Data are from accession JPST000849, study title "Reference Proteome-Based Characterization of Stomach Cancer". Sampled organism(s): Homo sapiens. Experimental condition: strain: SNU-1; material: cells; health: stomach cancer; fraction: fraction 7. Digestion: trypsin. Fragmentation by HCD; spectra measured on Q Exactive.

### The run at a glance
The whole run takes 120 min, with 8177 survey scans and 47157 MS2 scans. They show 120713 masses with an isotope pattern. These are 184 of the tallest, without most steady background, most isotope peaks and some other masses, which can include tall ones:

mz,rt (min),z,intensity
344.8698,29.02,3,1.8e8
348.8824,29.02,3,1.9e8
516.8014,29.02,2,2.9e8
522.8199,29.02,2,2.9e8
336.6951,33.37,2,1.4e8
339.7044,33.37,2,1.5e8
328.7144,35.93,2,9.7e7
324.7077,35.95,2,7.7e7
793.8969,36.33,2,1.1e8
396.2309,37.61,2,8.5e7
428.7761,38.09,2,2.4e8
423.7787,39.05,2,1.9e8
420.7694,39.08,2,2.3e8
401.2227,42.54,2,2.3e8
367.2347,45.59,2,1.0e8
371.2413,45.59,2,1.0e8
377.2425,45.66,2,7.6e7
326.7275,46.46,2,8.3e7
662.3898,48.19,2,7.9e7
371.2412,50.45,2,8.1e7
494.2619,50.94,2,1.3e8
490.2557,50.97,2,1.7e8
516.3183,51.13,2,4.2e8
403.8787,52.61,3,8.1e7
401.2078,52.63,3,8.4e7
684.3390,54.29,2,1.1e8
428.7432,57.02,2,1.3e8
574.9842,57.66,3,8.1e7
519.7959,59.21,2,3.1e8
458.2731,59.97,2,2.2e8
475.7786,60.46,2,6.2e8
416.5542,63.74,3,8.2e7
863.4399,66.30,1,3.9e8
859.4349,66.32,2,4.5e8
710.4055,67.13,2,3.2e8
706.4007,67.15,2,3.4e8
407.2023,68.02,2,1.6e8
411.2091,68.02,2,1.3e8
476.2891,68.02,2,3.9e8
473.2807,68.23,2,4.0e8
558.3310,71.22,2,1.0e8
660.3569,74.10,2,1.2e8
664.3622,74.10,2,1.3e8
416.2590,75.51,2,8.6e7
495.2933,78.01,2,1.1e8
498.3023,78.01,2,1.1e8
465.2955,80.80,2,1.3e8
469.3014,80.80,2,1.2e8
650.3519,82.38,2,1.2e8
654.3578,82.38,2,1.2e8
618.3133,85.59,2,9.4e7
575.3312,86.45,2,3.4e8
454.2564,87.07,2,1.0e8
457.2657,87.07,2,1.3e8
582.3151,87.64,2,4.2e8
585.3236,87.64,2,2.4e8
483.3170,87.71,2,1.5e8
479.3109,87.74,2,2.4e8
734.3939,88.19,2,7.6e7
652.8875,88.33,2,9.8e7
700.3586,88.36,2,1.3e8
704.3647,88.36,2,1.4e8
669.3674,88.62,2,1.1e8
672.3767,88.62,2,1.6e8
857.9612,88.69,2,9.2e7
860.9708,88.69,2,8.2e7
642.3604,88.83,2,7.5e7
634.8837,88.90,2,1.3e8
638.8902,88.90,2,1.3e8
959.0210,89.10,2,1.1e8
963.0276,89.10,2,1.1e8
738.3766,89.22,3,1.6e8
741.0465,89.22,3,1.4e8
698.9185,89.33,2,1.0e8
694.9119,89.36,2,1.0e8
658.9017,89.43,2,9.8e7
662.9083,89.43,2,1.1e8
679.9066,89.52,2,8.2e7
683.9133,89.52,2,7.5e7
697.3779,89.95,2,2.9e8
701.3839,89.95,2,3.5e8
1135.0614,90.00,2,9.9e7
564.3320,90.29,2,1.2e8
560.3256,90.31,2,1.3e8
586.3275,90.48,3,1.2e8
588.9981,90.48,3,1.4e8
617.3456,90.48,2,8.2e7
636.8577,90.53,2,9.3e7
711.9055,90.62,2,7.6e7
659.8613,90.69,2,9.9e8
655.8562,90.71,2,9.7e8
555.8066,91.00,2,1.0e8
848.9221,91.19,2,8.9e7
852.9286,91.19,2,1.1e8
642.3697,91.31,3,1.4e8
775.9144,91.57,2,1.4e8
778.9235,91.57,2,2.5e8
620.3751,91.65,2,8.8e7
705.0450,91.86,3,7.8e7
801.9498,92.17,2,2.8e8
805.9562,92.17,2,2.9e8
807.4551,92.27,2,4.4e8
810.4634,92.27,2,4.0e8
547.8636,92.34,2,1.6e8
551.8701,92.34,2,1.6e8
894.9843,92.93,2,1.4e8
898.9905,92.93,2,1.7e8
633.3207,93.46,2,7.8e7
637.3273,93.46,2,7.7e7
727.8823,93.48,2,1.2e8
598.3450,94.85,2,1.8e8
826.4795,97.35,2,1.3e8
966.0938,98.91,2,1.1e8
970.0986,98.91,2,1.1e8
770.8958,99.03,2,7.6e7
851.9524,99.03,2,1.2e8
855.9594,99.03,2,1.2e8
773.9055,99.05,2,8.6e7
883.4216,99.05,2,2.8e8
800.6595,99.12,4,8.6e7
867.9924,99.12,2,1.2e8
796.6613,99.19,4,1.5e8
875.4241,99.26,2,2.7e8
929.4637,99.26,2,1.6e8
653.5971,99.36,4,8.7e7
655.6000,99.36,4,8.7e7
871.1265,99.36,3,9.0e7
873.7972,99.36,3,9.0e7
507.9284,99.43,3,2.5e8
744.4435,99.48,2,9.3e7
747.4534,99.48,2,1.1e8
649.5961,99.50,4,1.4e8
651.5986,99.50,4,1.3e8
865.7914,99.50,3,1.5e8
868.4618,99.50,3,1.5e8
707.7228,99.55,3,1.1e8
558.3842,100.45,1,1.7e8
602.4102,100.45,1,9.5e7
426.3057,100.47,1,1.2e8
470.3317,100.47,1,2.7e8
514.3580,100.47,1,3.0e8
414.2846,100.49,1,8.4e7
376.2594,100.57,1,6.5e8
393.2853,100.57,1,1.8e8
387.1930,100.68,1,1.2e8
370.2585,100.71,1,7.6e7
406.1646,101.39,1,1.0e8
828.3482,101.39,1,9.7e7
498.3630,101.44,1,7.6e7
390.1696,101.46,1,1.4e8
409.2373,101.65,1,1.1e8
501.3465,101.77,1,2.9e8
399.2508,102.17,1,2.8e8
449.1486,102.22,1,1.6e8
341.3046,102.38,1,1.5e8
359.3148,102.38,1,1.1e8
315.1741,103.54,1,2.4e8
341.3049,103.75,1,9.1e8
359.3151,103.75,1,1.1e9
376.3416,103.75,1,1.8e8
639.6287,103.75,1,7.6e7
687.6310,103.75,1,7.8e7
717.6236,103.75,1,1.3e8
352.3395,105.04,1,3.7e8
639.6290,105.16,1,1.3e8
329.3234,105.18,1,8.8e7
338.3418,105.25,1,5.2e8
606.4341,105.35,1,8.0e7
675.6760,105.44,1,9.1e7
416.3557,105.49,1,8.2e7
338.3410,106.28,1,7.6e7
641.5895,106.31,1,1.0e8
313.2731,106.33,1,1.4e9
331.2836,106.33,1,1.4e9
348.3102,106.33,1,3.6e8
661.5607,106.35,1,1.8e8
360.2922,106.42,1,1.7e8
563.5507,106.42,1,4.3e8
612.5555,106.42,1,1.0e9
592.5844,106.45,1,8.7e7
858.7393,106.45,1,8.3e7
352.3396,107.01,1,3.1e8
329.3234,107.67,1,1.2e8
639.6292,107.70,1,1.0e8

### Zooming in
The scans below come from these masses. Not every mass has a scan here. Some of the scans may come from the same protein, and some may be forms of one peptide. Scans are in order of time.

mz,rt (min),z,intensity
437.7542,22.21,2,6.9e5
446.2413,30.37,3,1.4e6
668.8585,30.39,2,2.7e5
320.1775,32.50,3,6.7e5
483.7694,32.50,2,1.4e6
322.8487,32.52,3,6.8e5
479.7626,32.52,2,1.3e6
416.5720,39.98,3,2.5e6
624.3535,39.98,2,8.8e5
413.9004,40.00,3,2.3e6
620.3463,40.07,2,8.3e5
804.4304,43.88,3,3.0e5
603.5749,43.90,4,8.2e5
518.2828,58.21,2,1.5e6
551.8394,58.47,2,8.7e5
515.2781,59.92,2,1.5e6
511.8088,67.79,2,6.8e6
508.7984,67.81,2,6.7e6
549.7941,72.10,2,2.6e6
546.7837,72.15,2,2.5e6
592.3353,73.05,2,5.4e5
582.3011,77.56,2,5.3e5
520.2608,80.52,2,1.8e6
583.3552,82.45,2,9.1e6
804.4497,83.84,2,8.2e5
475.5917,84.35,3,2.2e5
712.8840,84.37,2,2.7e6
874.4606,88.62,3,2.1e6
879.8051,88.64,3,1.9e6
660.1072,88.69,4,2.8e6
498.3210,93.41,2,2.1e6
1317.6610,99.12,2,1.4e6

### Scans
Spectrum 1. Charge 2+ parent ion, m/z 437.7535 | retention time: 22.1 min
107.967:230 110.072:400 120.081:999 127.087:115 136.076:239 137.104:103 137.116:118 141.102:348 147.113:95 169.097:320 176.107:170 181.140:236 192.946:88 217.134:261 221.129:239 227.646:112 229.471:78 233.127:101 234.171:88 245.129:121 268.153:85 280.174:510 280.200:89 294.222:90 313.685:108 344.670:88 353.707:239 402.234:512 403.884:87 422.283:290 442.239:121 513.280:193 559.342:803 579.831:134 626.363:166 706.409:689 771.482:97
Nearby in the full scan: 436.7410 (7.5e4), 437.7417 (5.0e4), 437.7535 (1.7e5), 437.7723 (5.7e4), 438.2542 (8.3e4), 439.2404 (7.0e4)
What each peak is:
m/z 181.140: y1 +R[+6.0201]
m/z 294.222: y2 +L
m/z 422.283: y3 +Q
m/z 559.342: y4 +H
m/z 280.174: y4^2
m/z 706.409: y5 +F
m/z 353.707: y5^2
m/z 402.234: y6^2 +P
m/z 169.097: b2 +AP
m/z 141.102: a2
m/z 217.134: internal-PF-28
m/z 245.129: internal-PF
m/z 110.072: imm H
m/z 120.081: imm F
First choice: APFHQLR[+6.0201], probability 0.99

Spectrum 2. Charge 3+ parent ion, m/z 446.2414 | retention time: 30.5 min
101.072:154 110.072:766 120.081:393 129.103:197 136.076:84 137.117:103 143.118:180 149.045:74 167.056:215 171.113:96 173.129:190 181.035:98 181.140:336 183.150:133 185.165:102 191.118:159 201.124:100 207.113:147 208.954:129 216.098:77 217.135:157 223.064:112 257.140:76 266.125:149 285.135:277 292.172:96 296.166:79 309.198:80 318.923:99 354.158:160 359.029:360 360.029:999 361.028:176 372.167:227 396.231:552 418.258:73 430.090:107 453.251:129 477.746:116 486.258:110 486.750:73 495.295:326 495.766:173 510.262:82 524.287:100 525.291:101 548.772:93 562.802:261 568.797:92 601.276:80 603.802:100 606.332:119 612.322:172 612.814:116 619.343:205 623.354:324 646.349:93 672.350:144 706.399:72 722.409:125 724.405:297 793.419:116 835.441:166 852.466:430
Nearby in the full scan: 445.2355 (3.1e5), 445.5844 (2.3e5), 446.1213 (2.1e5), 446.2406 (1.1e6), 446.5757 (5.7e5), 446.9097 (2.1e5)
What each peak is:
m/z 181.140: y1 +R[+6.0201]
m/z 309.198: y2 +Q
m/z 396.231: y3 +S
m/z 495.295: y4 +V
m/z 623.354: y5 +Q
m/z 724.405: y6 +T
m/z 852.466: y7 +Q
m/z 568.797: y9^2 +FH
m/z 612.322: y10^2 +S
m/z 201.124: b2 +LS
m/z 292.172: y2-17
m/z 606.332: y5-17
m/z 706.399: y6-18
m/z 835.441: y7-17
m/z 486.258: y8-18^2
m/z 486.750: y8-17^2
m/z 603.802: y10-17^2
m/z 173.129: a2
m/z 216.098: internal-SQ
m/z 257.140: internal-FH-28
m/z 266.125: internal-HQ
m/z 285.135: internal-FH
m/z 354.158: internal-SFH-18
m/z 372.167: internal-SFH
m/z 101.072: imm Q
m/z 110.072: imm H
m/z 120.081: imm F
First choice: LSFHQTQVSQR[+6.0201], probability 0.99

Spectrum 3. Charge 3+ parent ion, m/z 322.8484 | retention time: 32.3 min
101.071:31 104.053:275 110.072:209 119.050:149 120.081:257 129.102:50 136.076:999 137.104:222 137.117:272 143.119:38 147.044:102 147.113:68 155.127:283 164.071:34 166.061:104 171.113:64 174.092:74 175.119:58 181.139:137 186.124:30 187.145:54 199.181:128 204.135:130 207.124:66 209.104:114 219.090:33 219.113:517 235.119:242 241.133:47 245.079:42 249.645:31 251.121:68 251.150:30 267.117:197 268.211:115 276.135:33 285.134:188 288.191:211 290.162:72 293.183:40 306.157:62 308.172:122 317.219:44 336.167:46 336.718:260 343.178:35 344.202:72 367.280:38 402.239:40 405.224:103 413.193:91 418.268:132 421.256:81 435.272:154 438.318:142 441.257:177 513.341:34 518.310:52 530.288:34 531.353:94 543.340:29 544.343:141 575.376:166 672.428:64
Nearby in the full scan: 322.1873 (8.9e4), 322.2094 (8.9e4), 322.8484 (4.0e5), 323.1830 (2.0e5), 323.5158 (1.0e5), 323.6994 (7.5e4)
What each peak is:
m/z 155.127: y1 +K[+8.0142]
m/z 268.211: y2 +L
m/z 367.280: y3 +V
m/z 438.318: y4 +A
m/z 575.376: y5 +H
m/z 288.191: y5^2
m/z 672.428: y6 +P
m/z 336.718: y6^2
m/z 402.239: y7^2 +M
m/z 137.117: y1-18
m/z 267.117: a2
m/z 306.157: internal-PHA
m/z 308.172: internal-HAV
m/z 405.224: internal-PHAV
m/z 421.256: internal-HAVL
m/z 518.310: internal-PHAVL
m/z 104.053: imm M
m/z 110.072: imm H
m/z 136.076: imm Y
First choice: YMPHAVLK[+8.0142], probability 0.99

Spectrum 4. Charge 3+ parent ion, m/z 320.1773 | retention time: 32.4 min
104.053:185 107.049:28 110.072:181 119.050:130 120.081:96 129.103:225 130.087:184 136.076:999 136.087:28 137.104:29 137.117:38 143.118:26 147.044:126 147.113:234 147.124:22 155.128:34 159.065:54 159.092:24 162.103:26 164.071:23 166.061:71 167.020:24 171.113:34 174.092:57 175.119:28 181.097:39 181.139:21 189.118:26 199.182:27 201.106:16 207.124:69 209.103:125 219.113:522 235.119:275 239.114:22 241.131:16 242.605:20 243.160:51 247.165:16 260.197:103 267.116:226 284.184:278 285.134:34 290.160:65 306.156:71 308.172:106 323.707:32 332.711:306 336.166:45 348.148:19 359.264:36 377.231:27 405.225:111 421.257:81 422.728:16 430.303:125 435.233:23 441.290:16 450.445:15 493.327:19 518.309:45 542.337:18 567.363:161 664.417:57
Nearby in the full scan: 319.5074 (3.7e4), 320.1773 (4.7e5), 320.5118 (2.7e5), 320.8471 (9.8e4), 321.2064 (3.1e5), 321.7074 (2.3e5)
Against scan 3, the neutral mass is about 8.01 Da lighter. Moved by the same mass: scan 3's y1 to 147.113, y2 to 260.197, y3 to 359.264, y4 to 430.303, y5 to 567.363.
What each peak is:
m/z 147.113: y1 +K
m/z 260.197: y2 +L
m/z 359.264: y3 +V
m/z 430.303: y4 +A
m/z 567.363: y5 +H
m/z 284.184: y5^2
m/z 664.417: y6 +P
m/z 332.711: y6^2
m/z 129.103: y1-18
m/z 130.087: y1-17
m/z 267.116: a2
m/z 143.118: internal-AV-28
m/z 171.113: internal-AV
m/z 207.124: internal-PH-28
m/z 209.103: internal-HA
m/z 235.119: internal-PH
m/z 306.156: internal-PHA
m/z 308.172: internal-HAV
m/z 405.225: internal-PHAV
m/z 421.257: internal-HAVL
m/z 518.309: internal-PHAVL
m/z 104.053: imm M
m/z 110.072: imm H
m/z 136.076: imm Y
First choice: YMPHAVLK, probability 0.99

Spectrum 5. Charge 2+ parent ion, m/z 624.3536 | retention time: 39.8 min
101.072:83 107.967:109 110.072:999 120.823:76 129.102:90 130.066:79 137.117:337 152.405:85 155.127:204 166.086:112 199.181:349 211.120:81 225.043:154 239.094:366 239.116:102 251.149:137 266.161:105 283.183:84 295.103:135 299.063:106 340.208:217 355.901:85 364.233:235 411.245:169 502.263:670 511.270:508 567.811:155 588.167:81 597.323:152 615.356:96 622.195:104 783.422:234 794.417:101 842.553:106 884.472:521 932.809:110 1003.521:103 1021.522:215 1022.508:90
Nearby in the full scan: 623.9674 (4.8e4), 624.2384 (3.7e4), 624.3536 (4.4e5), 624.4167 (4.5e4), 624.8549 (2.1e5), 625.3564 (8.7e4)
What each peak is:
m/z 155.127: y1 +K[+8.0142]
m/z 283.183: y2 +Q
m/z 340.208: y3 +G
m/z 411.245: y4 +A
m/z 597.323: y5 +W
m/z 783.422: y7 +SV
m/z 884.472: y8 +T
m/z 1021.522: y9 +H
m/z 511.270: y9^2
m/z 567.811: y10^2 +I
m/z 364.233: b3 +IIH
m/z 137.117: y1-18
m/z 266.161: y2-17
m/z 1003.521: y9-18
m/z 502.263: y9-18^2
m/z 199.181: a2
m/z 211.120: internal-HT-28
m/z 239.116: internal-HT
m/z 251.149: internal-IH
m/z 101.072: imm Q
m/z 110.072: imm H
First choice: IIHTSVWAGQK[+8.0142], probability 0.99

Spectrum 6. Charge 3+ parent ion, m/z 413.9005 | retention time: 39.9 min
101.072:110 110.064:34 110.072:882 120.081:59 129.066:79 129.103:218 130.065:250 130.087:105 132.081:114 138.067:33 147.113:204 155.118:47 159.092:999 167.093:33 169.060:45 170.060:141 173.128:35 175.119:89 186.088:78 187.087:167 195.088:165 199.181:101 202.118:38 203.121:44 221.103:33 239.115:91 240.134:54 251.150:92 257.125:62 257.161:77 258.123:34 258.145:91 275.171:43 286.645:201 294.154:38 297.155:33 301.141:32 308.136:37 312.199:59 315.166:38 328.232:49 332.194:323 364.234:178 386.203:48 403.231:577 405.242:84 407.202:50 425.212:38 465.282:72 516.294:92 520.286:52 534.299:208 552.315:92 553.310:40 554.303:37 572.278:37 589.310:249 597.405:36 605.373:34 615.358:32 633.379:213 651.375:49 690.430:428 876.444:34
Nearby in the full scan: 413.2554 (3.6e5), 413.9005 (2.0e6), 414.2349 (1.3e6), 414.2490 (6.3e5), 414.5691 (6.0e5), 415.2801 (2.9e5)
Relative to scan 5, this peptide measures about 8.01 Da lighter. Recurring here: that scan's b3. Shifted by that mass: that scan's y1 to 147.113, y2 to 275.171, y3 to 332.194, y4 to 403.231, y5 to 589.310.
What each peak is:
m/z 147.113: y1 +K
m/z 275.171: y2 +Q
m/z 332.194: y3 +G
m/z 403.231: y4 +A
m/z 202.118: y4^2
m/z 589.310: y5 +W
m/z 364.234: b3 +IIH
m/z 465.282: b4 +T
m/z 552.315: b5 +S
m/z 651.375: b6 +V
m/z 129.103: y1-18
m/z 130.087: y1-17
m/z 257.161: y2-18
m/z 258.145: y2-17
m/z 315.166: y3-17
m/z 386.203: y4-17
m/z 572.278: y5-17
m/z 286.645: y5-17^2
m/z 534.299: b5-18
m/z 633.379: b6-18
m/z 199.181: a2
m/z 129.066: internal-AG
m/z 186.088: internal-GQ
m/z 221.103: internal-HT-18
m/z 239.115: internal-HT
m/z 251.150: internal-IH
m/z 257.125: internal-AGQ
m/z 258.123: internal-WA
m/z 425.212: internal-HTSV
m/z 101.072: imm Q
m/z 110.072: imm H
m/z 159.092: imm W
First choice: IIHTSVWAGQK, probability 0.99

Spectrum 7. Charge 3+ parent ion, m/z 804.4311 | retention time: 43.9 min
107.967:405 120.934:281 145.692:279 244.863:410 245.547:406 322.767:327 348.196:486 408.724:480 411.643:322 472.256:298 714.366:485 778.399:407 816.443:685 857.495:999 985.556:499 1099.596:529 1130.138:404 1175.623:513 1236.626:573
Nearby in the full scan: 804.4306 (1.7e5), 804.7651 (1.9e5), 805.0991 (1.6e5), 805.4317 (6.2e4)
What each peak is:
m/z 857.495: y8
m/z 985.556: y9 +Q
m/z 1099.596: y10 +N
m/z 816.443: b8
m/z 408.724: b8^2
m/z 1175.623: b11 +PVY
m/z 348.196: y3-17
First choice: R[+6.0201]PAGSVQNPVYHNQPLNPAPSR[+6.0201], probability 0.60; alternatively none of these, probability 0.40

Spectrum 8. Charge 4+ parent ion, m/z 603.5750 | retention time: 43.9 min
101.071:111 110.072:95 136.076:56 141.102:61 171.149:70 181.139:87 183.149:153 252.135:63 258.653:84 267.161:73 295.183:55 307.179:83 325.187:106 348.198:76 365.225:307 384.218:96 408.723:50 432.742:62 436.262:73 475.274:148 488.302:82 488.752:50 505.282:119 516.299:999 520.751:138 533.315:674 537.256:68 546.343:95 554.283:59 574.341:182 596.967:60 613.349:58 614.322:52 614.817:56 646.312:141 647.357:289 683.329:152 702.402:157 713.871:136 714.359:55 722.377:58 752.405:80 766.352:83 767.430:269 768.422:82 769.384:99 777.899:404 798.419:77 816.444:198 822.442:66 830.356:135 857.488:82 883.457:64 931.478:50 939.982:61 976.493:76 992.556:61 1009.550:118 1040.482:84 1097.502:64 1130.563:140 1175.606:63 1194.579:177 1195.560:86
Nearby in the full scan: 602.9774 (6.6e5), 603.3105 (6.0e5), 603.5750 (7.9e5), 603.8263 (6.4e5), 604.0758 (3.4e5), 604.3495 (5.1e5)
What each peak is:
m/z 181.139: y1 +R[+6.0201]
m/z 365.225: y3 +PS
m/z 436.262: y4 +A
m/z 533.315: y5 +P
m/z 267.161: y5^2
m/z 647.357: y6 +N
m/z 857.488: y8 +PL
m/z 798.419: y14^2
m/z 475.274: b5
m/z 574.341: b6 +V
m/z 702.402: b7 +Q
m/z 816.444: b8 +N
m/z 408.723: b8^2
m/z 713.871: b13^2
m/z 777.899: b14^2 +Q
m/z 939.982: b17^2 +PLN
m/z 348.198: y3-17
m/z 769.384: b14-17^2
m/z 931.478: b17-17^2
m/z 546.343: a6
m/z 325.187: internal-PLN
m/z 101.071: imm Q
m/z 110.072: imm H
m/z 136.076: imm Y
First choice: R[+6.0201]PAGSVQNPVYHNQPLNPAPSR[+6.0201], probability 0.99

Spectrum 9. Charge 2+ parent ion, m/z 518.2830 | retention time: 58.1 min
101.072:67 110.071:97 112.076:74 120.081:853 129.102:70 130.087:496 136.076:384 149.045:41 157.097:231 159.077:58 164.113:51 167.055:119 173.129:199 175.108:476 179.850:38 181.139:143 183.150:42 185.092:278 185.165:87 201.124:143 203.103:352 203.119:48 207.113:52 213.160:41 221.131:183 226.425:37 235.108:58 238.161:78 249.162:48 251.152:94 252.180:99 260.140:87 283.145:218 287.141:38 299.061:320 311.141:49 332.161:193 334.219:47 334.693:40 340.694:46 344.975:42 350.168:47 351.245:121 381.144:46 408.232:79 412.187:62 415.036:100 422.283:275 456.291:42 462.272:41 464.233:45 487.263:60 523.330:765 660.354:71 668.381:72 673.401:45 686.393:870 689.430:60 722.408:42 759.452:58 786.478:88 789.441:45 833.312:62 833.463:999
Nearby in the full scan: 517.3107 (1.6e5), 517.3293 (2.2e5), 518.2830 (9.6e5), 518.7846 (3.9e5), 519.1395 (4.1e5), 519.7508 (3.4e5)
What each peak is:
m/z 181.139: y1 +R[+6.0201]
m/z 238.161: y2 +G
m/z 351.245: y3 +L
m/z 422.283: y4 +A
m/z 523.330: y5 +T
m/z 686.393: y6 +Y
m/z 833.463: y7 +F
m/z 203.103: b2 +TT
m/z 350.168: b3 +F
m/z 164.113: y1-17
m/z 334.219: y3-17
m/z 668.381: y6-18
m/z 334.693: y6-18^2
m/z 408.232: y7-18^2
m/z 185.092: b2-18
m/z 332.161: b3-18
m/z 175.108: a2
m/z 283.145: internal-FY-28
m/z 311.141: internal-FY
m/z 412.187: internal-TFY
m/z 120.081: imm F
m/z 136.076: imm Y
First choice: TTFYTALGR[+6.0201], probability 0.99

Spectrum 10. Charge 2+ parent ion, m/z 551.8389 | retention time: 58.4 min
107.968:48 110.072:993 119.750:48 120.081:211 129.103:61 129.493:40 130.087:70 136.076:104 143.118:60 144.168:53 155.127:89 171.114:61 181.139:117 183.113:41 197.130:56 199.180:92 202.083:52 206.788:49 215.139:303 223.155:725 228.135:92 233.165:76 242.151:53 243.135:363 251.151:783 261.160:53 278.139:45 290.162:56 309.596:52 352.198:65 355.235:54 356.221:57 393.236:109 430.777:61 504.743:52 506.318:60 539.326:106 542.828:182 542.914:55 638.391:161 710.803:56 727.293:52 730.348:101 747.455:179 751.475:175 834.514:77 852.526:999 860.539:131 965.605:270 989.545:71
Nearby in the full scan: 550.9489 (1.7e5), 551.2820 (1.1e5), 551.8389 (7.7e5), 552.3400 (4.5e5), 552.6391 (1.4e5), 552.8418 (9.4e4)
What each peak is:
m/z 181.139: y1 +R[+6.0201]
m/z 539.326: y5
m/z 638.391: y6 +V
m/z 751.475: y7 +I
m/z 852.526: y8 +T
m/z 965.605: y9 +L
m/z 251.151: b2 +HL
m/z 352.198: b3 +T
m/z 261.160: y5-18^2
m/z 834.514: y8-18
m/z 223.155: a2
m/z 542.828: parent-18^2
m/z 197.130: internal-LT-18
m/z 215.139: internal-LT
m/z 110.072: imm H
First choice: HLTIVSLASR[+6.0201], probability 0.99

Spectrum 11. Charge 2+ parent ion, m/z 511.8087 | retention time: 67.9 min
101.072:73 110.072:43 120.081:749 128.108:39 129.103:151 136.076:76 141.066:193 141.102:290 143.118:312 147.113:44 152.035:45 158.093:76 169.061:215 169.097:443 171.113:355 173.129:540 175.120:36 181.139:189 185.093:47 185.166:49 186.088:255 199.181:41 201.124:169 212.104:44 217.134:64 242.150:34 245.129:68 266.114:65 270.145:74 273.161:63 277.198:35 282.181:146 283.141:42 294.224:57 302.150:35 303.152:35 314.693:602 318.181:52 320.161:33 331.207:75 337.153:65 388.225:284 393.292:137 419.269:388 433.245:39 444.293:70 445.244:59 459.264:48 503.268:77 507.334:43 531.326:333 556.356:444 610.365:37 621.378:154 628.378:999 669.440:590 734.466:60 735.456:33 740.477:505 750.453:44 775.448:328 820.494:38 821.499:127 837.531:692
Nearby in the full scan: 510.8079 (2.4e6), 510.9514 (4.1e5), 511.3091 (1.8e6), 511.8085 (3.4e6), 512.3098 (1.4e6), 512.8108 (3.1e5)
What each peak is:
m/z 181.139: y1 +R[+6.0201]
m/z 294.224: y2 +L
m/z 393.292: y3 +V
m/z 556.356: y4 +Y
m/z 669.440: y5 +L
m/z 740.477: y6 +A
m/z 837.531: y7 +P
m/z 419.269: y7^2
m/z 186.088: b2 +AN
m/z 283.141: b3 +P
m/z 277.198: y2-17
m/z 169.061: b2-17
m/z 266.114: b3-17
m/z 337.153: b4-17
m/z 158.093: a2
m/z 282.181: internal-PAL
m/z 445.244: internal-PALY
m/z 136.076: imm Y
First choice: ANPALYVLR[+6.0201], probability 0.99

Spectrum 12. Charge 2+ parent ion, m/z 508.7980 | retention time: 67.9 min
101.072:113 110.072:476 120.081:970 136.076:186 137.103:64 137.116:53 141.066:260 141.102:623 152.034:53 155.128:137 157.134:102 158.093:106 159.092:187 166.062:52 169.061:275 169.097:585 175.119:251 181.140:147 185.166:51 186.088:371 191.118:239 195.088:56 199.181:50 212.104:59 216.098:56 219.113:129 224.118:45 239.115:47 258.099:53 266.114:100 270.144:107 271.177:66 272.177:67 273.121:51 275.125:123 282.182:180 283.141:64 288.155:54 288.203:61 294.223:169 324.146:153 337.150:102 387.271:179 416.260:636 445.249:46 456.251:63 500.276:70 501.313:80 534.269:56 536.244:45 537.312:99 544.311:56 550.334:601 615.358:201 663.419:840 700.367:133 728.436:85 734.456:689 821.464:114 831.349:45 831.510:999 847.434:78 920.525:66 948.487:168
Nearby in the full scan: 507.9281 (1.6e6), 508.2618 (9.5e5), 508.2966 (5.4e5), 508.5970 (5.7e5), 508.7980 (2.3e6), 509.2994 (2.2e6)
Against scan 11, the neutral mass is about 6.02 Da lighter. Shared peaks include scan 11's b2 and b3. Moved by the same mass: that scan's y1 to 175.119, y2 to 288.203, y3 to 387.271, y4 to 550.334, y5 to 663.419.
What each peak is:
m/z 175.119: y1 +R
m/z 288.203: y2 +L
m/z 387.271: y3 +V
m/z 550.334: y4 +Y
m/z 663.419: y5 +L
m/z 734.456: y6 +A
m/z 831.510: y7 +P
m/z 416.260: y7^2
m/z 186.088: b2 +AN
m/z 283.141: b3 +P
m/z 271.177: y2-17
m/z 169.061: b2-17
m/z 266.114: b3-17
m/z 337.150: b4-17
m/z 158.093: a2
m/z 141.102: internal-PA-28
m/z 169.097: internal-PA
m/z 212.104: internal-NP
m/z 282.182: internal-PAL
m/z 544.311: internal-PALYV
m/z 136.076: imm Y
First choice: ANPALYVLR, probability 0.99

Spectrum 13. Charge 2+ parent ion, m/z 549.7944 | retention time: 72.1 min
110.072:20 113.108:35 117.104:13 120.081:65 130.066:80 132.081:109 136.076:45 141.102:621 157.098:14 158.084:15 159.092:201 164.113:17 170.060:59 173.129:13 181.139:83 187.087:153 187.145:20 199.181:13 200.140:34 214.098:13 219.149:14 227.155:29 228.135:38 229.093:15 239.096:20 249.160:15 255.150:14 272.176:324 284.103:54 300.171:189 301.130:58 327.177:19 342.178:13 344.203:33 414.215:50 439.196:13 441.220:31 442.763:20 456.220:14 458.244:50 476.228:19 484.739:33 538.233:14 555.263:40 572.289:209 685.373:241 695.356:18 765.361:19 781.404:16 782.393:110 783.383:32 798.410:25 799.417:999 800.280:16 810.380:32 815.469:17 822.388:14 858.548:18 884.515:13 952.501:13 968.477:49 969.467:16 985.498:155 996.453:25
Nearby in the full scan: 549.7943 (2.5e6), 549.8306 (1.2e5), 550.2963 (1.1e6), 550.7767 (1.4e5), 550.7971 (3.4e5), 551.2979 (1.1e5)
What each peak is:
m/z 181.139: y1 +R[+6.0201]
m/z 344.203: y2 +Y
m/z 458.244: y3 +N
m/z 572.289: y4 +N
m/z 685.373: y5 +L
m/z 799.417: y6 +N
m/z 985.498: y7 +W
m/z 300.171: b2 +LW
m/z 414.215: b3 +N
m/z 164.113: y1-17
m/z 327.177: y2-17
m/z 441.220: y3-17
m/z 555.263: y4-17
m/z 782.393: y6-17
m/z 968.477: y7-17
m/z 484.739: y7-17^2
m/z 272.176: a2
m/z 200.140: internal-NL-28
m/z 228.135: internal-NL
m/z 229.093: internal-NN
m/z 301.130: internal-WN
m/z 342.178: internal-NLN
m/z 456.220: internal-NLNN
m/z 136.076: imm Y
m/z 159.092: imm W
First choice: LWNLNNYR[+6.0201], probability 0.99

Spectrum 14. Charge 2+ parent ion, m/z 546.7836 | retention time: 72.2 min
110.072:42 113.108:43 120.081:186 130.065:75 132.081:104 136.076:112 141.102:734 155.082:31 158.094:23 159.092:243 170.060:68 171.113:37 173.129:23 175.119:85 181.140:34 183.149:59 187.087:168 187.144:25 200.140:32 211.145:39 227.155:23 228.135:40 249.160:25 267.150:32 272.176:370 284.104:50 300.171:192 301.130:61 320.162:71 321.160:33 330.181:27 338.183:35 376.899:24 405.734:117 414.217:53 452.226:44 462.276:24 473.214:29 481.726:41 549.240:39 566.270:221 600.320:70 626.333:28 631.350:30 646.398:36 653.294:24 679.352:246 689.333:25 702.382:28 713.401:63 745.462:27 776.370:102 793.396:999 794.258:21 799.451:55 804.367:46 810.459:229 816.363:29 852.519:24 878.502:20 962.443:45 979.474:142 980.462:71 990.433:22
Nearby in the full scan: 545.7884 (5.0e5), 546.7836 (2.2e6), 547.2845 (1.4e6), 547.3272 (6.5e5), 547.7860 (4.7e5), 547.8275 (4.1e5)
Against scan 13, this peptide measures about 6.02 Da lighter. The peaks in common include that scan's b2 and b3. Moved by the same mass: that scan's y1 to 175.119, y2 to 338.183, y3 to 452.226, y4 to 566.270, y5 to 679.352.
What each peak is:
m/z 175.119: y1 +R
m/z 338.183: y2 +Y
m/z 452.226: y3 +N
m/z 566.270: y4 +N
m/z 679.352: y5 +L
m/z 793.396: y6 +N
m/z 979.474: y7 +W
m/z 300.171: b2 +LW
m/z 414.217: b3 +N
m/z 158.094: y1-17
m/z 321.160: y2-17
m/z 549.240: y4-17
m/z 776.370: y6-17
m/z 962.443: y7-17
m/z 481.726: y7-17^2
m/z 272.176: a2
m/z 200.140: internal-NL-28
m/z 228.135: internal-NL
m/z 301.130: internal-WN
m/z 136.076: imm Y
m/z 159.092: imm W
First choice: LWNLNNYR, probability 0.99

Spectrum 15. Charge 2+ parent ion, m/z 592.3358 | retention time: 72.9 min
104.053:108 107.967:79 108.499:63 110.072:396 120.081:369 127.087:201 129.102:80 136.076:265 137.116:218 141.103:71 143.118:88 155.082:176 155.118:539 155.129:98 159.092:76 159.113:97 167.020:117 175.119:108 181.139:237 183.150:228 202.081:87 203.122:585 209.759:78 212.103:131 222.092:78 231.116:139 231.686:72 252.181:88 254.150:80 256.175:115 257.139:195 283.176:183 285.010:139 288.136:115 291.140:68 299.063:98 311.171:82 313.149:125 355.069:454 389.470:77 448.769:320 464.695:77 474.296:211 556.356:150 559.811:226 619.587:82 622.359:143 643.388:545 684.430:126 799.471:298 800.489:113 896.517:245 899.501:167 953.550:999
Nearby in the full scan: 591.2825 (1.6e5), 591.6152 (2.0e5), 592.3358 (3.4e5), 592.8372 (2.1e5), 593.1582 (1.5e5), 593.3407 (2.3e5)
What each peak is:
m/z 181.139: y1 +R[+6.0201]
m/z 556.356: y4 +YLV
m/z 643.388: y5 +S
m/z 799.471: y7 +GV
m/z 448.769: y8^2 +P
m/z 953.550: y9 +G
m/z 231.116: b2 +VM
m/z 288.136: b3 +G
m/z 203.122: a2
m/z 212.103: internal-GPG
m/z 254.150: internal-PGV
m/z 311.171: internal-GPGV
m/z 104.053: imm M
m/z 136.076: imm Y
First choice: VMGPGVSYLVR[+6.0201], probability 0.99

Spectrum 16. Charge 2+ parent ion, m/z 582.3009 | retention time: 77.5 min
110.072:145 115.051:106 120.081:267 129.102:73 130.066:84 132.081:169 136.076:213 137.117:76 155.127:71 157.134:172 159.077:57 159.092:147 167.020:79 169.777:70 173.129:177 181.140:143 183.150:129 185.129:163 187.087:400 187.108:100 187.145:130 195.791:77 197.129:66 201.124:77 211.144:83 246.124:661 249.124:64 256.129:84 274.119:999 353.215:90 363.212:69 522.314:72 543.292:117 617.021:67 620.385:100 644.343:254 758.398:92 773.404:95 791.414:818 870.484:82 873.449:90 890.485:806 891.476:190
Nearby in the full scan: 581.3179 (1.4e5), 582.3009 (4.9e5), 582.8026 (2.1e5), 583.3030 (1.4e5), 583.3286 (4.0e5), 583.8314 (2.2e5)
What each peak is:
m/z 181.140: y1 +R[+6.0201]
m/z 543.292: y4 +YAQ
m/z 644.343: y5 +T
m/z 791.414: y6 +F
m/z 890.485: y7 +V
m/z 274.119: b2 +SW
m/z 363.212: y3-17
m/z 773.404: y6-18
m/z 873.449: y7-17
m/z 246.124: a2
m/z 249.124: internal-FT
m/z 120.081: imm F
m/z 136.076: imm Y
m/z 159.092: imm W
First choice: SWVFTYAQR[+6.0201], probability 0.99

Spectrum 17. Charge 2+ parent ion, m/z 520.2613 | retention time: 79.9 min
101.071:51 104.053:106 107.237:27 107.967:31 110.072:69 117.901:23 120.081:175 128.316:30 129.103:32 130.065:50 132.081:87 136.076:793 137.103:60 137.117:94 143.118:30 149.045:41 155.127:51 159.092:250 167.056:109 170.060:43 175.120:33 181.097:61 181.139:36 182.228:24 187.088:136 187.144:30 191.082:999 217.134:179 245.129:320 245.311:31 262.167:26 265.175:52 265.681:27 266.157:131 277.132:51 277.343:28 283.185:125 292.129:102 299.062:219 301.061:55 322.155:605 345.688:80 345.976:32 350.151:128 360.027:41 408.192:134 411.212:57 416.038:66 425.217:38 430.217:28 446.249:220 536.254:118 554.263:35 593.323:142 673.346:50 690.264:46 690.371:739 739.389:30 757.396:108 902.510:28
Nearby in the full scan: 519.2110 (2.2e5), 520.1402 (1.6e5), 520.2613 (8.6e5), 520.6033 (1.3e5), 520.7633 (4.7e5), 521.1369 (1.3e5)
What each peak is:
m/z 155.127: y1 +K[+8.0142]
m/z 283.185: y2 +Q
m/z 446.249: y3 +Y
m/z 593.323: y4 +F
m/z 690.371: y5 +P
m/z 345.688: y5^2
m/z 350.151: b2 +YW
m/z 137.117: y1-18
m/z 265.175: y2-18
m/z 266.157: y2-17
m/z 673.346: y5-17
m/z 430.217: y6-17^2
m/z 322.155: a2
m/z 217.134: internal-PF-28
m/z 245.129: internal-PF
m/z 292.129: internal-YQ
m/z 408.192: internal-PFY
m/z 536.254: internal-PFYQ
m/z 101.071: imm Q
m/z 120.081: imm F
m/z 136.076: imm Y
m/z 159.092: imm W
First choice: YWPFYQK[+8.0142], probability 0.99

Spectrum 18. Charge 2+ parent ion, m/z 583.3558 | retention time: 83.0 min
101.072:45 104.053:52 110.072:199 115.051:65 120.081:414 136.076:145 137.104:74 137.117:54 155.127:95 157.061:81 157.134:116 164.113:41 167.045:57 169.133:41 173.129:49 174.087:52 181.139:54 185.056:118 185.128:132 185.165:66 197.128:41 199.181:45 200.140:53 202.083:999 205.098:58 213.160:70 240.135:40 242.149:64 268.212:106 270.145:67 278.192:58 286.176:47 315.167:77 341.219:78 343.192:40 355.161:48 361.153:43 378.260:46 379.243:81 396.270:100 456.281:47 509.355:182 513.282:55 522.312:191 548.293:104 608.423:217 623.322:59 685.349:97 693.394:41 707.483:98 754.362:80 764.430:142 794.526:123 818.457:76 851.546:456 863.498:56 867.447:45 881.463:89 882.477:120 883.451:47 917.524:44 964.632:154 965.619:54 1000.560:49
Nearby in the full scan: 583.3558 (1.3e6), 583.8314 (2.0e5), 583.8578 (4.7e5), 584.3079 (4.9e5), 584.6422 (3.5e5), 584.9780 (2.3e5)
What each peak is:
m/z 155.127: y1 +K[+8.0142]
m/z 268.212: y2 +L
m/z 396.270: y3 +Q
m/z 509.355: y4 +L
m/z 608.423: y5 +V
m/z 794.526: y7 +SV
m/z 851.546: y8 +G
m/z 964.632: y9 +L
m/z 202.083: b2 +SN
m/z 315.167: b3 +L
m/z 137.117: y1-18
m/z 378.260: y3-18
m/z 379.243: y3-17
m/z 185.056: b2-17
m/z 355.161: b4-17
m/z 174.087: a2
m/z 185.165: internal-VL-28
m/z 213.160: internal-VL
m/z 242.149: internal-LQ
m/z 286.176: internal-SVV
m/z 341.219: internal-VLQ
m/z 101.072: imm Q
First choice: SNLGSVVLQLK[+8.0142], probability 0.99

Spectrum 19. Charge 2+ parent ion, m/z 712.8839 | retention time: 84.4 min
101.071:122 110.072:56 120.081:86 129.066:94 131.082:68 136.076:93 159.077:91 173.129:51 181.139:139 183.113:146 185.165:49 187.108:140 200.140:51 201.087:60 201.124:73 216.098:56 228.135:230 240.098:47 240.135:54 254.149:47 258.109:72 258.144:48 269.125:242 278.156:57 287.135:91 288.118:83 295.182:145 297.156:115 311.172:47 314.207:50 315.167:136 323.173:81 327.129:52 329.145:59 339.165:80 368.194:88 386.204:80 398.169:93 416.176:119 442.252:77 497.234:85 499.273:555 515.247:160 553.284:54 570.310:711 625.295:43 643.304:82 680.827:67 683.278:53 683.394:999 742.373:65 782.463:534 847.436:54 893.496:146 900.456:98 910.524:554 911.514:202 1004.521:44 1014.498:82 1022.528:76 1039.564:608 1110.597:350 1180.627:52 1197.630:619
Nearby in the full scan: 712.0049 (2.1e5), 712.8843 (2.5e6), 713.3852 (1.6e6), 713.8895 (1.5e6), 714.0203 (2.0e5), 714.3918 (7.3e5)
What each peak is:
m/z 181.139: y1 +R[+6.0201]
m/z 295.182: y2 +N
m/z 442.252: y3 +F
m/z 499.273: y4 +G
m/z 570.310: y5 +A
m/z 683.394: y6 +I
m/z 782.463: y7 +V
m/z 910.524: y8 +Q
m/z 1039.564: y9 +E
m/z 1110.597: y10 +A
m/z 1197.630: y11 +S
m/z 129.066: b2 +GA
m/z 228.135: b3 +V
m/z 315.167: b4 +S
m/z 386.204: b5 +A
m/z 515.247: b6 +E
m/z 643.304: b7 +Q
m/z 742.373: b8 +V
m/z 278.156: y2-17
m/z 553.284: y5-17
m/z 893.496: y8-17
m/z 1022.528: y9-17
m/z 297.156: b4-18
m/z 368.194: b5-18
m/z 497.234: b6-18
m/z 625.295: b7-18
m/z 101.071: a2
m/z 200.140: a3
m/z 131.082: internal-SA-28
m/z 159.077: internal-SA
m/z 187.108: internal-VS
m/z 201.087: internal-AE
m/z 240.098: internal-EQ-18
m/z 240.135: internal-AVS-18
m/z 258.109: internal-EQ
m/z 258.144: internal-AVS
m/z 288.118: internal-SAE
m/z 329.145: internal-AEQ
m/z 416.176: internal-SAEQ
m/z 120.081: imm F
First choice: GAVSAEQVIAGFNR[+6.0201], probability 0.99

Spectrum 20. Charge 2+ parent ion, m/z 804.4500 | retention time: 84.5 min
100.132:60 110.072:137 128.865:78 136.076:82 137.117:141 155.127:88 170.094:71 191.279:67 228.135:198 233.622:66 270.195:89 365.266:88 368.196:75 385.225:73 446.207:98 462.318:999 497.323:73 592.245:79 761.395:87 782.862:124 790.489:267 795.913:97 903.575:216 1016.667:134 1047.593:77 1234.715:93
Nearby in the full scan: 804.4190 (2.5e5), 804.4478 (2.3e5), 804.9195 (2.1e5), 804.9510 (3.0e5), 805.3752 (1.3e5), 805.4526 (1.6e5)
What each peak is:
m/z 155.127: y1 +K[+8.0142]
m/z 365.266: y3 +PL
m/z 462.318: y4 +P
m/z 790.489: y8
m/z 903.575: y9 +I
m/z 1016.667: y10 +L
m/z 1234.715: y12 +AM[+15.9949]
m/z 592.245: b6
m/z 137.117: y1-18
m/z 446.207: internal-NAM[+15.9949]L
First choice: ASTNAM[+15.9949]LISAGLPPLK[+8.0142], probability 0.90

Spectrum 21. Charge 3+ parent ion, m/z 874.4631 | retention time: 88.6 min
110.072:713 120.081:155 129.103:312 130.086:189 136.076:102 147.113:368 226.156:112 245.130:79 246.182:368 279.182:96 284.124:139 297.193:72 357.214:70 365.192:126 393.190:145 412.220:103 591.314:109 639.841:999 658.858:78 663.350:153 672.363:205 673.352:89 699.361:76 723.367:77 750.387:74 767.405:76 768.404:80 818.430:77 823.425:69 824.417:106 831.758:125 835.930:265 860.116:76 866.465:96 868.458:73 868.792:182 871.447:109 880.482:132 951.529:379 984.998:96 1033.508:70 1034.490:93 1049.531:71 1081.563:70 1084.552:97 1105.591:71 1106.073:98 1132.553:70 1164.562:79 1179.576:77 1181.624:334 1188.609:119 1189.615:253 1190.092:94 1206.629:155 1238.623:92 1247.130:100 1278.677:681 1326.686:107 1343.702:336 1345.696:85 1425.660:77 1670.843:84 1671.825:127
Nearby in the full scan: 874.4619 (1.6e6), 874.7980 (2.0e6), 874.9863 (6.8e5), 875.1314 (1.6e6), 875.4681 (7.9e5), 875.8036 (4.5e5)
What each peak is:
m/z 147.113: y1 +K
m/z 246.182: y2 +V
m/z 723.367: y6
m/z 824.417: y7 +T
m/z 1084.552: y9 +FI
m/z 1181.624: y10 +P
m/z 591.314: y10^2
m/z 1278.677: y11 +P
m/z 639.841: y11^2
m/z 1670.843: y15
m/z 835.930: y15^2
m/z 871.447: y16^2 +A
m/z 984.998: y18^2 +NL
m/z 1247.130: y23^2
m/z 226.156: b2 +KP
m/z 297.193: b3 +A
m/z 412.220: b4 +D
m/z 767.405: b7 +LQN
m/z 880.482: b8 +L
m/z 951.529: b9 +A
m/z 1105.591: b11 +PG
m/z 1206.629: b12 +T
m/z 1343.702: b13 +H
m/z 672.363: b13^2
m/z 1188.609: b22^2
m/z 129.103: y1-18
m/z 130.086: y1-17
m/z 357.214: y3-18
m/z 699.361: y12-18^2
m/z 1190.092: y22-17^2
m/z 1238.623: y23-17^2
m/z 279.182: b3-18
m/z 750.387: b7-17
m/z 1189.615: b12-17
m/z 1326.686: b13-17
m/z 663.350: b13-18^2
m/z 868.458: parent-18^3
m/z 868.792: parent-17^3
m/z 245.130: internal-PF
m/z 284.124: internal-PAD
m/z 393.190: internal-PGTH
m/z 110.072: imm H
m/z 120.081: imm F
First choice: KPADLQNLAPGTHPPFITFNSEVK, probability 0.99

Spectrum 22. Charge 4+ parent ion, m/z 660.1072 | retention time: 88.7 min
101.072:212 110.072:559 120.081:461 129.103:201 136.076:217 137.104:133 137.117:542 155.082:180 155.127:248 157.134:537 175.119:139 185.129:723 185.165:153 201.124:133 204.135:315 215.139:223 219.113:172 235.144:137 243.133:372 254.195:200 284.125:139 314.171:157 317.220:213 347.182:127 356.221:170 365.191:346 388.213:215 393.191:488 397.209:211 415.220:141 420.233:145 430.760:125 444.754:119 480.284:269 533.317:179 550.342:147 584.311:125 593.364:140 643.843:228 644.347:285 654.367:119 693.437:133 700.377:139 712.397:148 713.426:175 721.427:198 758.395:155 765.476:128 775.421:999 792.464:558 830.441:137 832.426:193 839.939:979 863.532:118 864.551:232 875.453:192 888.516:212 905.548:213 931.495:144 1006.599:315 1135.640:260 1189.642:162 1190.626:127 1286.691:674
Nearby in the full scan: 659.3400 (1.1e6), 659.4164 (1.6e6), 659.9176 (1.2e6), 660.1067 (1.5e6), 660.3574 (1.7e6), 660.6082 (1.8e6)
What each peak is:
m/z 155.127: y1 +K[+8.0142]
m/z 254.195: y2 +V
m/z 584.311: y5 +NSE
m/z 832.426: y7 +TF
m/z 1189.642: y10 +PFI
m/z 1286.691: y11 +P
m/z 643.843: y11^2
m/z 839.939: y15^2
m/z 875.453: y16^2 +A
m/z 420.233: b4
m/z 533.317: b5 +L
m/z 775.421: b7 +QN
m/z 388.213: b7^2
m/z 888.516: b8 +L
m/z 444.754: b8^2
m/z 137.117: y1-18
m/z 644.347: b6-17
m/z 758.395: b7-17
m/z 284.125: internal-PAD
m/z 393.191: internal-PGTH
m/z 397.209: internal-PADL
m/z 101.072: imm Q
m/z 110.072: imm H
m/z 120.081: imm F
First choice: K[+8.0142]PADLQNLAPGTHPPFITFNSEVK[+8.0142], probability 0.90

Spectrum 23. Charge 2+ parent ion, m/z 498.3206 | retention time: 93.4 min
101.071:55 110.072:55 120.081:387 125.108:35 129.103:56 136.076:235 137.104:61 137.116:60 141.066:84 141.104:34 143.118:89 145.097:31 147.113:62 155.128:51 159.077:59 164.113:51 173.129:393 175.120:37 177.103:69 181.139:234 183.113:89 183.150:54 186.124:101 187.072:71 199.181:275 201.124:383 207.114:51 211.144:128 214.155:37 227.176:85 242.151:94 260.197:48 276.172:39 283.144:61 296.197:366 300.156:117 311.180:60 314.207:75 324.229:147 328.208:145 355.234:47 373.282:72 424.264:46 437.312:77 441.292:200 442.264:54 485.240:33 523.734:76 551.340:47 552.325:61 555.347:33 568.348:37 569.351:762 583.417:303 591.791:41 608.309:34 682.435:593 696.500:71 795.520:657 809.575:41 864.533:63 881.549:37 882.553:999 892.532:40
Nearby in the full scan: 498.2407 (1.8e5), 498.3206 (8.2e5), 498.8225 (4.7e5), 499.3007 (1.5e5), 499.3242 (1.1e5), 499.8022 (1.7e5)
What each peak is:
m/z 181.139: y1 +R[+6.0201]
m/z 328.208: y2 +F
m/z 441.292: y3 +I
m/z 569.351: y4 +Q
m/z 682.435: y5 +I
m/z 795.520: y6 +L
m/z 882.553: y7 +S
m/z 201.124: b2 +IS
m/z 314.207: b3 +L
m/z 555.347: b5 +IQ
m/z 164.113: y1-17
m/z 311.180: y2-17
m/z 424.264: y3-17
m/z 551.340: y4-18
m/z 552.325: y4-17
m/z 864.533: y7-18
m/z 183.113: b2-18
m/z 296.197: b3-18
m/z 173.129: a2
m/z 199.181: internal-LI-28
m/z 214.155: internal-IQ-28
m/z 227.176: internal-LI
m/z 242.151: internal-IQ
m/z 355.234: internal-LIQ
m/z 442.264: internal-SLIQ
m/z 101.071: imm Q
m/z 120.081: imm F
First choice: ISLIQIFR[+6.0201], probability 0.99

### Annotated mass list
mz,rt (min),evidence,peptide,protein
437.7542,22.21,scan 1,APFHQLR[+6.0201],SMARCA5 (or a close relative)
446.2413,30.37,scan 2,LSFHQTQVSQR[+6.0201],TBRG4
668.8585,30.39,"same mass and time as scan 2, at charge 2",LSFHQTQVSQR[+6.0201],TBRG4
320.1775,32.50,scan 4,YMPHAVLK,PRPF8
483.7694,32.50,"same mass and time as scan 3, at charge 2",YMPHAVLK[+8.0142],PRPF8
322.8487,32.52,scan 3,YMPHAVLK[+8.0142],PRPF8
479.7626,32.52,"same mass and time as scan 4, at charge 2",YMPHAVLK,PRPF8
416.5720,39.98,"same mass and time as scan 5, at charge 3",IIHTSVWAGQK[+8.0142],PRPF8
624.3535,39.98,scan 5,IIHTSVWAGQK[+8.0142],PRPF8
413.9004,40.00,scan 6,IIHTSVWAGQK,PRPF8
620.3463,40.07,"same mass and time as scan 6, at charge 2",IIHTSVWAGQK,PRPF8
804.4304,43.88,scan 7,R[+6.0201]PAGSVQNPVYHNQPLNPAPSR[+6.0201] (uncertain),"EGFR, if the peptide is right"
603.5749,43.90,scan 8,R[+6.0201]PAGSVQNPVYHNQPLNPAPSR[+6.0201],EGFR
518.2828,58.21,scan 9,TTFYTALGR[+6.0201],XPO7
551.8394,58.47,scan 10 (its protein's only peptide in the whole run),HLTIVSLASR[+6.0201],COPS7B (rests on one peptide)
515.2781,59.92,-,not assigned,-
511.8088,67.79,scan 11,ANPALYVLR[+6.0201],PRPF8
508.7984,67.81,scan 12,ANPALYVLR,PRPF8
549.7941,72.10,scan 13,LWNLNNYR[+6.0201],PRPF8
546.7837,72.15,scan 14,LWNLNNYR,PRPF8
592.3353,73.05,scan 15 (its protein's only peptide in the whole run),VMGPGVSYLVR[+6.0201],SHC1 (rests on one peptide)
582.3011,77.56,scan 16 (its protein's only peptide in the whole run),SWVFTYAQR[+6.0201],SPRYD4 (rests on one peptide)
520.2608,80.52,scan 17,YWPFYQK[+8.0142],GATM
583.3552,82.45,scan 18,SNLGSVVLQLK[+8.0142],DHX15
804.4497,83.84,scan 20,ASTNAM[+15.9949]LISAGLPPLK[+8.0142],DHX15
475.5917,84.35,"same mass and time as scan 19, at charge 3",GAVSAEQVIAGFNR[+6.0201],PFDN2
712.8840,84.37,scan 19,GAVSAEQVIAGFNR[+6.0201],PFDN2
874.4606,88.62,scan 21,KPADLQNLAPGTHPPFITFNSEVK,CLIC4
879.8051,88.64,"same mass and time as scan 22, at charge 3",K[+8.0142]PADLQNLAPGTHPPFITFNSEVK[+8.0142],CLIC4
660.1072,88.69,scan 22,K[+8.0142]PADLQNLAPGTHPPFITFNSEVK[+8.0142],CLIC4
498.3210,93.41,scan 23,ISLIQIFR[+6.0201],PRPF8
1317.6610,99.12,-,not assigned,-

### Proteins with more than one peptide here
- Scans 3, 4, 5, 6, 11, 12, 13, 14 and 23: 5 peptides of Pre-mRNA-processing-splicing factor 8 (PRPF8, Q6P2Q9). These scans cover residues 94-101, 1464-1471, 1571-1578, 1736-1744 and 1821-1831 of its 2335 residues.
- Scans 18 and 20: 2 peptides of ATP-dependent RNA helicase DHX15 (DHX15, O43143). These scans cover residues 63-78 and 505-515 of its 795 residues.